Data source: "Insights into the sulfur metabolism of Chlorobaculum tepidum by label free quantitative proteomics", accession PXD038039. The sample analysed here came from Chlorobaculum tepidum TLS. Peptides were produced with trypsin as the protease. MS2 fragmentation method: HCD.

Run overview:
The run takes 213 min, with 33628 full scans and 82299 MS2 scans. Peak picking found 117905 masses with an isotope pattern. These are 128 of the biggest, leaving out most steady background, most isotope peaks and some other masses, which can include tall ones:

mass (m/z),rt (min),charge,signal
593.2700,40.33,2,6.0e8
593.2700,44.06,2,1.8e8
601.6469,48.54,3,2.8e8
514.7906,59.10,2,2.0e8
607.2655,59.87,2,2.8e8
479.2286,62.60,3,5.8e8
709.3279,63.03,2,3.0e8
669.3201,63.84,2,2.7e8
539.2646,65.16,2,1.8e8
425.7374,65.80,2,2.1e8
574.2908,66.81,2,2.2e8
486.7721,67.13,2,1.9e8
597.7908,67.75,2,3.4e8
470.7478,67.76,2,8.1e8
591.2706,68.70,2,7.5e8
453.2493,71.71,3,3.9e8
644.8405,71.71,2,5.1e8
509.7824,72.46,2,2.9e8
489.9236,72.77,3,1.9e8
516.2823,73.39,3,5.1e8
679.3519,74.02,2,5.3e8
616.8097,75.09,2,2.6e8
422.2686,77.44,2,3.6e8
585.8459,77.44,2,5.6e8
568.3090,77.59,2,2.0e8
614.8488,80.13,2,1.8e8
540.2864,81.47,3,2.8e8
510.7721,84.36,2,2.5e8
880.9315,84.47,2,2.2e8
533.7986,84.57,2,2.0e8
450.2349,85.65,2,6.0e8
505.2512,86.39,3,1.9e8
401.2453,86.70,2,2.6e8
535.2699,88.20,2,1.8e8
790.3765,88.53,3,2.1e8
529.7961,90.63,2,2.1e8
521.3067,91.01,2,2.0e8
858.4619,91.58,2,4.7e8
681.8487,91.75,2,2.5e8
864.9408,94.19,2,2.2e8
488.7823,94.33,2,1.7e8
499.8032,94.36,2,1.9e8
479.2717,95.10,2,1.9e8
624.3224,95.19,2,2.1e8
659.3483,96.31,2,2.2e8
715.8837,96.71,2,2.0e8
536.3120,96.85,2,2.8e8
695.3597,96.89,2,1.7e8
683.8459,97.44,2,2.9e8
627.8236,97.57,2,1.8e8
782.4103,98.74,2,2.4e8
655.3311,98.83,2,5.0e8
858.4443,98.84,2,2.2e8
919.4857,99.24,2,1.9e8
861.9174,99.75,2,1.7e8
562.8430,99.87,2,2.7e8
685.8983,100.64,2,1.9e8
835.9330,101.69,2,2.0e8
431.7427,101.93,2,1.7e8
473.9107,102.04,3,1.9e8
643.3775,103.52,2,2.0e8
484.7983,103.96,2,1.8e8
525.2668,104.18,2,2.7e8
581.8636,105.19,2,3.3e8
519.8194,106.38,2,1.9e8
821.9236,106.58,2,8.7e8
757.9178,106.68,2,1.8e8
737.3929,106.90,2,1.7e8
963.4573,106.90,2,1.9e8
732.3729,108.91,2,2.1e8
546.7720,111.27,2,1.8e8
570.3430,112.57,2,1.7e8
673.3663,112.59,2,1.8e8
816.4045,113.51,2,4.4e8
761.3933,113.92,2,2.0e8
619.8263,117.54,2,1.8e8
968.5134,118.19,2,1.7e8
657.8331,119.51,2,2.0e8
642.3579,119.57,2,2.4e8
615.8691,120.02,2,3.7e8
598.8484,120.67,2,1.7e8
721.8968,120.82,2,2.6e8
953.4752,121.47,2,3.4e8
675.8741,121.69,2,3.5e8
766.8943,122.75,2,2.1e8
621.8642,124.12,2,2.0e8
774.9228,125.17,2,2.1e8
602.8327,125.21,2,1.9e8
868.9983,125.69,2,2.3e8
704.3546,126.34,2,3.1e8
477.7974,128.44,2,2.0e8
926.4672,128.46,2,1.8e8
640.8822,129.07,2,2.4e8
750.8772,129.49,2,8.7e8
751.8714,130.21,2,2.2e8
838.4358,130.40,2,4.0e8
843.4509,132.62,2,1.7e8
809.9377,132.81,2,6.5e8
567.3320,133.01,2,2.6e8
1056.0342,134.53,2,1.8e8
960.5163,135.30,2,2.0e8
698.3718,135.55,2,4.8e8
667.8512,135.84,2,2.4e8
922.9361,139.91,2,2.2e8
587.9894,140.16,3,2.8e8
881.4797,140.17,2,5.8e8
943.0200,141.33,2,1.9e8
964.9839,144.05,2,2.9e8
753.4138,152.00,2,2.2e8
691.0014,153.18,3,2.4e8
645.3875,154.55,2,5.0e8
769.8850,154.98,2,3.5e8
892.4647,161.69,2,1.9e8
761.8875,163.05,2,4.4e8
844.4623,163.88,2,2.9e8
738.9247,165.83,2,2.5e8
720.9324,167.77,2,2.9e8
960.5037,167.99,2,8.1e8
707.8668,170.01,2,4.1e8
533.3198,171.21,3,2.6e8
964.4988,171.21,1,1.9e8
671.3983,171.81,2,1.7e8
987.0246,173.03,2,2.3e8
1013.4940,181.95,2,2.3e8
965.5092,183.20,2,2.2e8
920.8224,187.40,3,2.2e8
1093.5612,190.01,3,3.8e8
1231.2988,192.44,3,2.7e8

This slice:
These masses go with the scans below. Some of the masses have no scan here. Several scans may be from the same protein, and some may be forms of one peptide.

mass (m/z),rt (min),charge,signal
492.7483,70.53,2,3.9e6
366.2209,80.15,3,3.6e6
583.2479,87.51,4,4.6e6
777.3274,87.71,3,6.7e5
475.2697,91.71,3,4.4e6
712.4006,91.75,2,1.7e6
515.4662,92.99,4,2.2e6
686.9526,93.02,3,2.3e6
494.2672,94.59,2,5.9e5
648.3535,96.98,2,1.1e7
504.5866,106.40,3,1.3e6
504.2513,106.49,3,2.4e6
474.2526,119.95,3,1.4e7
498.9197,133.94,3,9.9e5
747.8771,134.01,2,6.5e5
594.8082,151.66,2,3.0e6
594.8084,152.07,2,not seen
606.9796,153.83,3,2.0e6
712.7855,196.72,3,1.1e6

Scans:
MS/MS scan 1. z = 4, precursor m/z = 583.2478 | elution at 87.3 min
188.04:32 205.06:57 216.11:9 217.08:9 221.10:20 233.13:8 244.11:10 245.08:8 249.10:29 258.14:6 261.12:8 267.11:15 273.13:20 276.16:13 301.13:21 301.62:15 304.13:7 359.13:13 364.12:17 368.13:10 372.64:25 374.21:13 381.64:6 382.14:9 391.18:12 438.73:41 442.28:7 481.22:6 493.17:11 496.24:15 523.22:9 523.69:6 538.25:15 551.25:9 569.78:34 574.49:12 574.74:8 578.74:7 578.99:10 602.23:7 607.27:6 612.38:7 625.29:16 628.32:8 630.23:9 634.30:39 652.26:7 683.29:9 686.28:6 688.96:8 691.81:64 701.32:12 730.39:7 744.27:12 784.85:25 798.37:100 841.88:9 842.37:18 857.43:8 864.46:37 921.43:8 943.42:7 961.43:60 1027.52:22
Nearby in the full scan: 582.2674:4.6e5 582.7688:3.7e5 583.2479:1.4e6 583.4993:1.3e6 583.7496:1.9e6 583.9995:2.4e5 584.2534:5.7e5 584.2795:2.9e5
What each peak is:
374.21 y6^2
438.73 y7^2
496.24 y8^2
569.78 y9^2
634.30 y10^2
691.81 y11^2
784.85 y12^2
841.88 y13^2
607.27 y14^3
267.11 b2
382.14 b3
381.64 b6^2
730.39 y6-NH3
625.29 y10-H2O^2
683.29 y11-NH3^2
249.10 b2-H2O
364.12 b3-H2O
493.17 b4-H2O
630.23 b5-H2O
744.27 b6-H2O
372.64 b6-H2O^2
523.69 b8-NH3^2
578.74 parent-H2O^4
578.99 parent-NH3^4
Plausible peptides:
#1 EHDEHNWDEFDESTIRDR, confident
Source protein: Magnesium-protoporphyrin IX monomethyl ester oxidative cyclase, 66 kDa subunit (bchE, H2VFK1)
Looks chimeric with: GM[Oxidation]YPYFDEK (2+, m/z 583.25): b2 205.06, y2 276.16, b3 368.13, y3 391.18, y4 538.25, y5 701.32, y6 798.37, y7 961.43

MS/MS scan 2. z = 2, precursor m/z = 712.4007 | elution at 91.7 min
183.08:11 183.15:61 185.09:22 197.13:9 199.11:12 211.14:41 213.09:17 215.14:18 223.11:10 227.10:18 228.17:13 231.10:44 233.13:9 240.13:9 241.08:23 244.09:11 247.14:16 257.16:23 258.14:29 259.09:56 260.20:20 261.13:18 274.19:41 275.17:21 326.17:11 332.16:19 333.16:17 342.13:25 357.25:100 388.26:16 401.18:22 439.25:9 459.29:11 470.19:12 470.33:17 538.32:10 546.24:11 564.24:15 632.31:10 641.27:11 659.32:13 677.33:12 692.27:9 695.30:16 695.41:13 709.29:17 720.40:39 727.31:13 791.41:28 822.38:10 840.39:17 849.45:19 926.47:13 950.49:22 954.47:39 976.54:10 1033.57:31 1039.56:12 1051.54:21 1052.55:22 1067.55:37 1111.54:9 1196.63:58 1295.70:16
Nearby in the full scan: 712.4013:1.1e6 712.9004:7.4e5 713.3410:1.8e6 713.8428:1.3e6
What each peak is:
260.20 y2
357.25 y3
470.33 y4
976.54 y9
1033.57 y10
1196.63 y11
1295.70 y12
228.17 b2
791.41 b8
954.47 b9
1067.55 b10
211.14 b2-NH3
926.47 a9
1039.56 a10
Plausible peptides:
#1 KVYGGGTQYIPIK, confident
Source protein: Protein translocase subunit SecY (secY, Q8KAJ1)

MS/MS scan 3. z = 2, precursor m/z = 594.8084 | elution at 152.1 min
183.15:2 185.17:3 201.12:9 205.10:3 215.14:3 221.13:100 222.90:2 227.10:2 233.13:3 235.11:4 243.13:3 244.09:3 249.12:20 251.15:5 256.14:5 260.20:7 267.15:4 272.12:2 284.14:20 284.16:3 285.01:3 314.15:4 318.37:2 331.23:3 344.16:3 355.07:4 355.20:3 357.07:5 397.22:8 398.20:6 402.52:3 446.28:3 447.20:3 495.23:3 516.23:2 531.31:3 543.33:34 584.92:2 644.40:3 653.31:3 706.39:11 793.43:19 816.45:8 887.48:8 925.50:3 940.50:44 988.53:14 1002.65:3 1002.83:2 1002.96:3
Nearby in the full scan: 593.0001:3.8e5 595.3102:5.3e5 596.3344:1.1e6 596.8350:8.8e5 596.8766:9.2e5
What each peak is:
260.20 y2
446.28 y3
543.33 y4
706.39 y5
793.43 y6
940.50 y7
249.12 b2
221.13 a2
235.11 internal FS
256.14 internal PW-CO
284.14 internal PW
397.22 internal PWI
447.20 internal YPW
Plausible peptides:
#1 TFFSYPWIK, confident
Source protein: Magnesium-protoporphyrin IX monomethyl ester oxidative cyclase, 66 kDa subunit (bchE, H2VFK1)

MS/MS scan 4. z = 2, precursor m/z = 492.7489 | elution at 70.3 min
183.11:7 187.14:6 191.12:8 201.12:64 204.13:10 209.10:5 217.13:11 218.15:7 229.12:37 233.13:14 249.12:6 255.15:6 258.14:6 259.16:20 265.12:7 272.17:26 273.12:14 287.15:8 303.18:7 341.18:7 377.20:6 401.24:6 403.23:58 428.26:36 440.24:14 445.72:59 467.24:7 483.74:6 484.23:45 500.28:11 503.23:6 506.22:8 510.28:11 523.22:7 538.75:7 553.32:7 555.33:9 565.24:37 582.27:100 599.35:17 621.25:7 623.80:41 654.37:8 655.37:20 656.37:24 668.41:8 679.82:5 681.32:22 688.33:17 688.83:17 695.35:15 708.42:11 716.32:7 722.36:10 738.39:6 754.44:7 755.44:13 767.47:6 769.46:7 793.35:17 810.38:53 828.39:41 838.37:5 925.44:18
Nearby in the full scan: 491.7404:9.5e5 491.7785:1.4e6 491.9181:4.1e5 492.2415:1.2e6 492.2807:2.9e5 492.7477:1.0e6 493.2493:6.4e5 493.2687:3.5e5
What each peak is:
403.23 y3
681.32 y5
828.39 y6
467.24 b3
582.27 b4
695.35 b5
810.38 b6
273.12 y2-NH3
287.15 b2-NH3
565.24 b4-NH3
793.35 b6-NH3
483.74 parent-H2O^2
484.23 parent-NH3^2
Plausible peptides:
#1 RFYDIDR, confident
Source protein: Magnesium-protoporphyrin IX monomethyl ester oxidative cyclase, 66 kDa subunit (bchE, H2VFK1)
Looks chimeric with: DLVTIHAGR (2+, m/z 491.28): b2 229.12, y3 303.18, y4 440.24, y5 553.32, y6 654.37

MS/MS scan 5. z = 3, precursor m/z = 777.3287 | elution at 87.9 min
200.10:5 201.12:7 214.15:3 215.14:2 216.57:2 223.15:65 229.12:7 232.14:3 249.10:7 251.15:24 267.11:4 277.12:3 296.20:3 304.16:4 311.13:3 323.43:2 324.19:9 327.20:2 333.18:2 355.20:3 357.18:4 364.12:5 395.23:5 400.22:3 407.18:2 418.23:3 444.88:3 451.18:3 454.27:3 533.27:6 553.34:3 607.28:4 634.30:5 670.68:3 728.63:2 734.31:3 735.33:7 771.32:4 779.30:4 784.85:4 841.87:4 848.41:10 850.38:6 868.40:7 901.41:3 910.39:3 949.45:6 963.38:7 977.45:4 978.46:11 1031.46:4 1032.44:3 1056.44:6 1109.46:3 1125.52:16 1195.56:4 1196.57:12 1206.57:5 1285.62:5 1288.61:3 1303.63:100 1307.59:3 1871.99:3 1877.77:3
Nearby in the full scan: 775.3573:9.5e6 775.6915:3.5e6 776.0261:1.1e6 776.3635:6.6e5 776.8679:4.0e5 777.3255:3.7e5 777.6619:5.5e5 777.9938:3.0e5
Same neutral mass as scan 1, in a different charge state. Recurring here: scan 1's b2, y10^2, y12^2 and y13^2.
What each peak is:
634.30 y10^2
784.85 y12^2
841.87 y13^2
910.39 y14^2
1032.44 y16^2
734.31 y17^3
267.11 b2
901.41 y14-H2O^2
249.10 b2-H2O
364.12 b3-H2O
771.32 parent-H2O^3
Plausible peptides:
#1 EHDEHNWDEFDESTIRDR, fairly confident
Source protein: Magnesium-protoporphyrin IX monomethyl ester oxidative cyclase, 66 kDa subunit (bchE, H2VFK1)
Looks chimeric with: VEQAFELSDASAER (2+, m/z 776.37): b2 229.12, y2 304.16, b3 357.18, y5 533.27, y7 735.33, y8 848.41, y9 977.45, y11 1195.56

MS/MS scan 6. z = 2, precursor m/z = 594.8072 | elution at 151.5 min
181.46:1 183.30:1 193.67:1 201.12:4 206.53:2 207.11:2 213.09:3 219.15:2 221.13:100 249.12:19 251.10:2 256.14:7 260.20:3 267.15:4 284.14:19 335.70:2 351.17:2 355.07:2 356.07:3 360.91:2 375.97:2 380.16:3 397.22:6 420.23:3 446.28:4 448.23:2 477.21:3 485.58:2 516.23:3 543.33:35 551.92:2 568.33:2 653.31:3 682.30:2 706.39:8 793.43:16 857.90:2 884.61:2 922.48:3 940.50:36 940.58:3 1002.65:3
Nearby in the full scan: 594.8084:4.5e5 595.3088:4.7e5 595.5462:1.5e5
The same precursor as scan 3. Recurring here: scan 3's b2, y2, y3, y4, y5, y6 and y7.
What each peak is:
260.20 y2
446.28 y3
543.33 y4
706.39 y5
793.43 y6
940.50 y7
249.12 b2
922.48 y7-H2O
221.13 a2
251.10 internal SY
256.14 internal PW-CO
284.14 internal PW
397.22 internal PWI
Plausible peptides:
#1 TFFSYPWIK, confident
Source protein: Magnesium-protoporphyrin IX monomethyl ester oxidative cyclase, 66 kDa subunit (bchE, H2VFK1)

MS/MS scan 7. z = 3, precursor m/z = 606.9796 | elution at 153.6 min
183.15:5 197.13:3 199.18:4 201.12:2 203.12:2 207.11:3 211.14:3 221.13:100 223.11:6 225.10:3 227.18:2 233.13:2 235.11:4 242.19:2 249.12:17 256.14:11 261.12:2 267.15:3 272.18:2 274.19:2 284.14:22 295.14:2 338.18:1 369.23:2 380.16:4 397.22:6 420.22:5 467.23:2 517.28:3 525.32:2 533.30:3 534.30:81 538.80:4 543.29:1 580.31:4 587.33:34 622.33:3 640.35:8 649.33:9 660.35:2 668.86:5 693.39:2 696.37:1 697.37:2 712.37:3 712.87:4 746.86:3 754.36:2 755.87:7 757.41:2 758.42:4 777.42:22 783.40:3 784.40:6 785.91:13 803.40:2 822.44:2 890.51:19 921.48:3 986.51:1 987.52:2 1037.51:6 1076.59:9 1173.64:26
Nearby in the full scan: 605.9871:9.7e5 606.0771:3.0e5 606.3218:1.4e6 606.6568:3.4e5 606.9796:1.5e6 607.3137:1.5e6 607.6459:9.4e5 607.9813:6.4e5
Relative to scan 3, the neutral mass is about 630.31 Da heavier. Recurring here: scan 3's b2. Shifted by that mass: scan 3's y2 to 890.51 (y7 here), y3 to 1076.59 (y8 here), y4 to 1173.64 (y9 here).
What each peak is:
274.19 y2
534.30 y4
649.33 y5
777.42 y6
890.51 y7
1076.59 y8
538.80 y8^2
1173.64 y9
587.33 y9^2
668.86 y10^2
712.37 y11^2
785.91 y12^2
249.12 b2
420.22 y3-NH3
517.28 y4-NH3
221.13 a2
207.11 internal FS-CO
233.13 internal YP-CO
235.11 internal FS
256.14 internal PW-CO
261.12 internal YP
267.15 internal FF-CO
284.14 internal PW
295.14 internal FF
397.22 internal PWI
525.32 internal PWIK
543.29 internal WIKD
640.35 internal PWIKD
712.87 y11^2 iso1
Plausible peptides:
#1 TFFSYPWIKDPYVR, confident
Source protein: Magnesium-protoporphyrin IX monomethyl ester oxidative cyclase, 66 kDa subunit (bchE, H2VFK1)
Looks chimeric with: KIDTALDYLSYLGTSR (3+, m/z 605.99): b2 242.19, y5 533.30, y6 696.37, b7 757.41, y7 783.40

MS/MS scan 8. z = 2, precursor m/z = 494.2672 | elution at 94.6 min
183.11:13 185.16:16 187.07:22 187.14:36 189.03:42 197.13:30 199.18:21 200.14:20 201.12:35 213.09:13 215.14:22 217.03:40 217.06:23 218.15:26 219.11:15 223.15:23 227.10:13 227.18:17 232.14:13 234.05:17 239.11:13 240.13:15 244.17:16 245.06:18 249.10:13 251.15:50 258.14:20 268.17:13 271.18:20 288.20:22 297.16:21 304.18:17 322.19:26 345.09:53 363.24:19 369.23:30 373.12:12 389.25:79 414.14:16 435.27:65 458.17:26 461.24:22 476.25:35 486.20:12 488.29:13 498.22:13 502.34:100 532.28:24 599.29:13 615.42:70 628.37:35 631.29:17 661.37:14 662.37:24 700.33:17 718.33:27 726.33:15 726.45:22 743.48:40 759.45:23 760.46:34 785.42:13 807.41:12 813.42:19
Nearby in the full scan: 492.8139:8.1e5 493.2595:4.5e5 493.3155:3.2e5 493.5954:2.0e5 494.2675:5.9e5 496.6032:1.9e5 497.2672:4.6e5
What each peak is: -
Plausible peptides: no confident match
Several fragments fit a peptide of similar m/z: HLALPEVGEAGQEK (3+, m/z 493.26): b2 251.15, b3 322.19, b4 435.27, y4 461.24, y5 532.28, b6 661.37, y7 718.33

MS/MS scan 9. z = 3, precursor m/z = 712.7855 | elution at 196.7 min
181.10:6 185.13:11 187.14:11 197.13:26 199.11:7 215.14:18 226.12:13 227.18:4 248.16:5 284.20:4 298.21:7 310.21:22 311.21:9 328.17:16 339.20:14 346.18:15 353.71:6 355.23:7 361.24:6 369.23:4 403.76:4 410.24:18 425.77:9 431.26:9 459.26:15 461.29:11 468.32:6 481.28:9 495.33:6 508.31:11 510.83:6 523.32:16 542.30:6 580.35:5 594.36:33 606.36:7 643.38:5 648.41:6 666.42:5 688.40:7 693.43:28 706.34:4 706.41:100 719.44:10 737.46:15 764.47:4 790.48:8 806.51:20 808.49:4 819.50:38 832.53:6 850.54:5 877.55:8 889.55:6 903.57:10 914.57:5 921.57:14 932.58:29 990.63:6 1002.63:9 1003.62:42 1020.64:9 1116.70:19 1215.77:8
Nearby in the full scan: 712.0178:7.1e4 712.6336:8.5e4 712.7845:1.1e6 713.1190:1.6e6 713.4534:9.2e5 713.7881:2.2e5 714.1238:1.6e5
What each peak is:
248.16 y2
361.24 y3
508.31 y4
706.41 y6
353.71 y6^2
819.50 y7
932.58 y8
1003.62 y9
1116.70 y10
1215.77 y11
215.14 b2
666.42 b7
737.46 b8
850.54 b9
921.57 b10
1020.64 b11
688.40 y6-H2O
914.57 y8-H2O
197.13 b2-H2O
310.21 b3-H2O
648.41 b7-H2O
719.44 b8-H2O
832.53 b9-H2O
903.57 b10-H2O
1002.63 b11-H2O
187.14 a2
181.10 internal PT-H2O
185.13 internal AI
199.11 internal PT
226.12 internal PGA
227.18 internal IL
284.20 internal LAV
298.21 internal IAL
328.17 internal PTF-H2O
339.20 internal LPGA
346.18 internal PTF
355.23 internal ALAV
410.24 internal PGAIA
459.26 internal LPTF
523.32 internal PGAIAL
Plausible peptides:
#1 ITLPGAIALAVIAILPTFLTK, confident
Source protein: Protein translocase subunit SecY (secY, Q8KAJ1)

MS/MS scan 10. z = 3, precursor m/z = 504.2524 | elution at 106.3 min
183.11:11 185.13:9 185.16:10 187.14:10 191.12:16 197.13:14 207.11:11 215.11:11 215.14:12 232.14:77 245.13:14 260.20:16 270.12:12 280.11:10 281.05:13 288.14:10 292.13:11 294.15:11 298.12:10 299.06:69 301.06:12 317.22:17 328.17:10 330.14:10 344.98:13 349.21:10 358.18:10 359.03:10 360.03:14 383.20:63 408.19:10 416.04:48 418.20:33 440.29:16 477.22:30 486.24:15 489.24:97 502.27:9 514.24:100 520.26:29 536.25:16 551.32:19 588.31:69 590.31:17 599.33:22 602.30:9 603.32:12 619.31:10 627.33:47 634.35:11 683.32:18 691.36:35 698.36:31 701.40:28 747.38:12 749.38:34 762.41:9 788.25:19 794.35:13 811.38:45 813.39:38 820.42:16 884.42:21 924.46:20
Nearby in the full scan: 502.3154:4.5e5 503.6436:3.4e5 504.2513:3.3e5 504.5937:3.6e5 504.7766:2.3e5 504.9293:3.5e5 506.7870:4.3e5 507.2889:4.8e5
What each peak is:
260.20 y2
317.22 y3
551.32 y5
884.42 y8
383.20 b3
514.24 b4
627.33 b5
698.36 b6
813.39 b7
634.35 y6-CH4SO
749.38 y7-CH4SO
820.42 y8-CH4SO
599.33 a5
292.13 internal SFG
Plausible peptides:
#1 RPEMIADM[Oxidation]SFGLK, confident
Source protein: Magnesium-protoporphyrin IX monomethyl ester oxidative cyclase, 66 kDa subunit (bchE, H2VFK1)
Looks chimeric with: KM[Oxidation]PFYQIVAADGR (3+, m/z 504.59): y2 232.14, y4 418.20, y5 489.24, b4 520.26, y6 588.31, b5 683.32, y7 701.40, b6 811.38, b7 924.46

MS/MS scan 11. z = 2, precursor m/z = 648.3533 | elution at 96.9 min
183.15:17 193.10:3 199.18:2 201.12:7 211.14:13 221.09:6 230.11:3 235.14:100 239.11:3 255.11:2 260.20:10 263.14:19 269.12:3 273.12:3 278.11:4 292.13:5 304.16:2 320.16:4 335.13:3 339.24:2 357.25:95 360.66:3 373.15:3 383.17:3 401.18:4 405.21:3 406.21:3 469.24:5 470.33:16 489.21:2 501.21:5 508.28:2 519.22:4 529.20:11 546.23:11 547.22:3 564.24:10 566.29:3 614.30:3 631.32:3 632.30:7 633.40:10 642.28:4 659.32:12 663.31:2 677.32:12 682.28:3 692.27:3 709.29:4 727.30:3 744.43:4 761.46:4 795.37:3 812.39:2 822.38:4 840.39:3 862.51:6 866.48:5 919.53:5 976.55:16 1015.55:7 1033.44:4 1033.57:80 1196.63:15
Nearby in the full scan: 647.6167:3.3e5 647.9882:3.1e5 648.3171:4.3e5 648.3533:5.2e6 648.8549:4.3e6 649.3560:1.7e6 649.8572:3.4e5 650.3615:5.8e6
Compared with scan 2, the neutral mass is about 128.09 Da lighter. Shared peaks include that scan's y2, y3, y4, y9, y10 and y11. Shifted by that mass: that scan's b8 to 663.31 (b7 here).
What each peak is:
260.20 y2
357.25 y3
470.33 y4
633.40 y5
761.46 y6
862.51 y7
919.53 y8
976.55 y9
1033.57 y10
1196.63 y11
263.14 b2
320.16 b3
663.31 b7
339.24 y3-H2O
744.43 y6-NH3
1015.55 y10-H2O
508.28 y10-H2O^2
235.14 a2
183.15 internal IP-CO
193.10 internal YG-CO
211.14 internal IP
221.09 internal YG
230.11 internal TQ
273.12 internal GGGT
278.11 internal YGG
292.13 internal QY
335.13 internal YGGG
405.21 internal QYI
Plausible peptides:
#1 VYGGGTQYIPIK, confident
Source protein: Protein translocase subunit SecY (secY, Q8KAJ1)

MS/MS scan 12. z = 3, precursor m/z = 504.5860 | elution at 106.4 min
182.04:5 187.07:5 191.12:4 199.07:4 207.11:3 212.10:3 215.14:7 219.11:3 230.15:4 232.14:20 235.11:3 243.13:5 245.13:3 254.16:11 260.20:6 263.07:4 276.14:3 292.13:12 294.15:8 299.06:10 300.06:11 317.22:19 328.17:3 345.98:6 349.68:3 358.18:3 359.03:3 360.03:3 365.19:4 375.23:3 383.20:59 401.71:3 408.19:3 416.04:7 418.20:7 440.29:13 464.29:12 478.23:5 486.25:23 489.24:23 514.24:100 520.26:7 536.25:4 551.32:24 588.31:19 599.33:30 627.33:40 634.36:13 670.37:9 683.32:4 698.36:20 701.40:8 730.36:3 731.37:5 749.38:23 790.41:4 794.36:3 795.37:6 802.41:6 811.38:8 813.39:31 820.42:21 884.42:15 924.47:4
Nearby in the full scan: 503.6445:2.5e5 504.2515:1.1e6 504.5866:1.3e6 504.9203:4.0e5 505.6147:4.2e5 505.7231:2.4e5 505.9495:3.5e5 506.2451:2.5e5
What each peak is:
260.20 y2
317.22 y3
464.29 y4
551.32 y5
884.42 y8
254.16 b2
383.20 b3
514.24 b4
627.33 b5
698.36 b6
349.68 b6^2
813.39 b7
634.36 y6-CH4SO
749.38 y7-CH4SO
820.42 y8-CH4SO
365.19 b3-H2O
795.37 b7-H2O
486.25 a4
599.33 a5
670.37 a6
187.07 internal AD
207.11 internal SF-CO
235.11 internal SF
263.07 internal DM[Oxidation]
292.13 internal SFG
Plausible peptides:
#1 RPEMIADM[Oxidation]SFGLK as its M+1 isotope, confident
Source protein: Magnesium-protoporphyrin IX monomethyl ester oxidative cyclase, 66 kDa subunit (bchE, H2VFK1)

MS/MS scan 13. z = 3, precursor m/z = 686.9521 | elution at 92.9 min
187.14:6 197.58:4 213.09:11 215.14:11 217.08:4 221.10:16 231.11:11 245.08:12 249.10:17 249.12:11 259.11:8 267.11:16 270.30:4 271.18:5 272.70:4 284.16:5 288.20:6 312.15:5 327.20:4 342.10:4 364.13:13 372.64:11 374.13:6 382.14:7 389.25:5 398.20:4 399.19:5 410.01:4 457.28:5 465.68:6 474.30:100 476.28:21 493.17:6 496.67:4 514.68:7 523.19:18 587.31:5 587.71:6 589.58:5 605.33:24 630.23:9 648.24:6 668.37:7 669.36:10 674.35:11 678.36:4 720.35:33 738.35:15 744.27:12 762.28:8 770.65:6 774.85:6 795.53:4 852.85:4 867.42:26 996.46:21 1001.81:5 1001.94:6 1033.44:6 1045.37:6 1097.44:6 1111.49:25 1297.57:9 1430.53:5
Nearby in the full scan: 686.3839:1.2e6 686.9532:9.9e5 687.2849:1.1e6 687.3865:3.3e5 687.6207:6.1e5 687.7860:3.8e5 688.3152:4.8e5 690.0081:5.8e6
What each peak is:
288.20 y2
389.25 y3
476.28 y4
605.33 y5
720.35 y6
867.42 y7
996.46 y8
1111.49 y9
1297.57 y10
774.85 y12^2
267.11 b2
382.14 b3
648.24 b5
762.28 b6
271.18 y2-NH3
587.31 y5-H2O
249.10 b2-H2O
364.13 b3-H2O
493.17 b4-H2O
630.23 b5-H2O
744.27 b6-H2O
372.64 b6-H2O^2
465.68 b7-H2O^2
1045.37 b8-H2O
523.19 b8-H2O^2
587.71 b9-H2O^2
187.14 internal TI-CO
215.14 internal TI
217.08 internal ES
245.08 internal DE
Plausible peptides:
#1 EHDEHNWDEFDESTIR, confident
Source protein: Magnesium-protoporphyrin IX monomethyl ester oxidative cyclase, 66 kDa subunit (bchE, H2VFK1)

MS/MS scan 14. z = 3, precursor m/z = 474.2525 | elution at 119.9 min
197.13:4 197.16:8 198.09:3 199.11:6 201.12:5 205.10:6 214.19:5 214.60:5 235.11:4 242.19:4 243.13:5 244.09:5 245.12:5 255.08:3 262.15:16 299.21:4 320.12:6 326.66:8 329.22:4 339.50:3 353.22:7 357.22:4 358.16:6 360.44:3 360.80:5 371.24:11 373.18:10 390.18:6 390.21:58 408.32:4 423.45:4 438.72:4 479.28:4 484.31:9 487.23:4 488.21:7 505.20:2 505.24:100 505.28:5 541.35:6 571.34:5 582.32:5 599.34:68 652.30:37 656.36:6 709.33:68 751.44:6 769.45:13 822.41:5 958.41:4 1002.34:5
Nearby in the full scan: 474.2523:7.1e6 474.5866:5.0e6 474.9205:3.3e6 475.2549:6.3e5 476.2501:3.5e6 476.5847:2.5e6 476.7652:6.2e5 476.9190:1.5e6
What each peak is:
262.15 y2
390.21 y3
505.24 y4
652.30 y5
326.66 y5^2
709.33 y6
822.41 y7
242.19 b2
484.31 b4
599.34 b5
769.45 b7
245.12 y2-NH3
373.18 y3-NH3
487.23 y4-H2O
488.21 y4-NH3
353.22 b3-H2O
582.32 b5-NH3
751.44 b7-H2O
214.19 a2
571.34 a5
205.10 internal GF
243.13 internal IE
244.09 internal DQ
320.12 internal GFD
358.16 internal EID
Plausible peptides:
#1 KIEIDLGFDQSR, confident
Source protein: Magnesium-protoporphyrin IX monomethyl ester oxidative cyclase, 66 kDa subunit (bchE, H2VFK1)

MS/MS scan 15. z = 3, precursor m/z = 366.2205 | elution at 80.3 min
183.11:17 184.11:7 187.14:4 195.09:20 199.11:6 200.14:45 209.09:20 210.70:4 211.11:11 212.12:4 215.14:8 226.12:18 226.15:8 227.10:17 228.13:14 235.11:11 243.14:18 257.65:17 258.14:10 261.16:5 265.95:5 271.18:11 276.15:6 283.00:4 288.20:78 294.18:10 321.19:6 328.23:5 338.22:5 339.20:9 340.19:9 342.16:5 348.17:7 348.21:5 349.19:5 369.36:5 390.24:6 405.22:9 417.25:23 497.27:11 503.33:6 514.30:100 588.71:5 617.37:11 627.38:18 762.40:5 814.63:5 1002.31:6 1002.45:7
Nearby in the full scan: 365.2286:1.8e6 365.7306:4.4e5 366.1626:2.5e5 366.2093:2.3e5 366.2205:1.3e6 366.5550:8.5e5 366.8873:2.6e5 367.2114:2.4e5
What each peak is:
288.20 y2
417.25 y3
514.30 y4
257.65 y4^2
627.38 y5
228.13 b2
405.22 b7^2
271.18 y2-NH3
497.27 y4-NH3
211.11 b2-NH3
200.14 a2
199.11 internal PE-CO
209.09 internal PE-H2O
227.10 internal PE
243.14 internal NK
340.19 internal IPE
Plausible peptides:
#1 NINKIPELR, confident
Source protein: Protein translocase subunit SecY (secY, Q8KAJ1)

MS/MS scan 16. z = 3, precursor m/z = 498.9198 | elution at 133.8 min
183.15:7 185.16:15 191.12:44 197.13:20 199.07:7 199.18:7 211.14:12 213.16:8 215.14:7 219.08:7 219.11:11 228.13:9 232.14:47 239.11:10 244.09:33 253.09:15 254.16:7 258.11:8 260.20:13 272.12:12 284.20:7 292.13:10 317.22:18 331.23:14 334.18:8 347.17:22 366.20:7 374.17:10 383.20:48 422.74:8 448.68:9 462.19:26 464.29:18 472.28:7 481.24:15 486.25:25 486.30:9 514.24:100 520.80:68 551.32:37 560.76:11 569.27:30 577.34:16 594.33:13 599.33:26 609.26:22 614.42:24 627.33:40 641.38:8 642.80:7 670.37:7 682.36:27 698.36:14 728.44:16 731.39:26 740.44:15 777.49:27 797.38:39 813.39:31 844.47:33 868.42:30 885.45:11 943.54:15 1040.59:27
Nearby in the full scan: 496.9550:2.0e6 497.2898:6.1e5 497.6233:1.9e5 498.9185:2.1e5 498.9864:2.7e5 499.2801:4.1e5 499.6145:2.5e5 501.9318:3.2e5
Relative to scan 10, this peptide measures about 16.00 Da lighter. Recurring here: scan 10's b3, b4, b5, b6, b7, y2, y3 and y5. Shifted by that mass: that scan's y8 to 868.42.
What each peak is:
260.20 y2
317.22 y3
464.29 y4
551.32 y5
682.36 y6
797.38 y7
868.42 y8
254.16 b2
383.20 b3
514.24 b4
627.33 b5
698.36 b6
813.39 b7
486.25 a4
599.33 a5
670.37 a6
292.13 internal SFG
374.17 internal EMI
Plausible peptides:
#1 RPEMIADMSFGLK, confident
Source protein: Magnesium-protoporphyrin IX monomethyl ester oxidative cyclase, 66 kDa subunit (bchE, H2VFK1)
Looks chimeric with: DGAVLPVLHLNGYK (3+, m/z 499.28): b3 244.09, y4 481.24, y5 594.33, y6 731.39, y7 844.47, y8 943.54, y9 1040.59

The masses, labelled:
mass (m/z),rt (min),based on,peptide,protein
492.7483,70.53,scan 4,RFYDIDR,bchE
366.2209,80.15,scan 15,NINKIPELR,secY
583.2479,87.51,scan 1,EHDEHNWDEFDESTIRDR,bchE
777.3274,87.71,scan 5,EHDEHNWDEFDESTIRDR,bchE
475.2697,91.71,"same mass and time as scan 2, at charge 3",KVYGGGTQYIPIK,secY
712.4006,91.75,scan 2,KVYGGGTQYIPIK,secY
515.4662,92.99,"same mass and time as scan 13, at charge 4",EHDEHNWDEFDESTIR,bchE
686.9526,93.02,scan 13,EHDEHNWDEFDESTIR,bchE
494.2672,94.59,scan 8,unknown,-
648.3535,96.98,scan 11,VYGGGTQYIPIK,secY
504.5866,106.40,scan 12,RPEMIADM[Oxidation]SFGLK as its M+1 isotope,bchE
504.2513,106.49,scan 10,RPEMIADM[Oxidation]SFGLK,bchE
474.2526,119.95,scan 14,KIEIDLGFDQSR,bchE
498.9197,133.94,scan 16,RPEMIADMSFGLK,bchE
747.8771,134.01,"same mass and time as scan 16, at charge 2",RPEMIADMSFGLK,bchE
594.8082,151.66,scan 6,TFFSYPWIK,bchE
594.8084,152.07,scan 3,TFFSYPWIK,bchE
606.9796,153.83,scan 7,TFFSYPWIKDPYVR,bchE
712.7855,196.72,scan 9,ITLPGAIALAVIAILPTFLTK,secY

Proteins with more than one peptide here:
- Scans 1, 3, 4, 5, 6, 7, 10, 12, 13, 14 and 16: 7 peptides of Magnesium-protoporphyrin IX monomethyl ester oxidative cyclase, 66 kDa subunit (bchE, H2VFK1). These scans cover residues 433-446, 464-470, 477-488, 502-514 and 521-538 of its 546 residues.
- Scans 2, 9, 11 and 15: 4 peptides of Protein translocase subunit SecY (secY, Q8KAJ1). These scans cover residues 9-17, 254-266 and 368-388 of its 441 residues.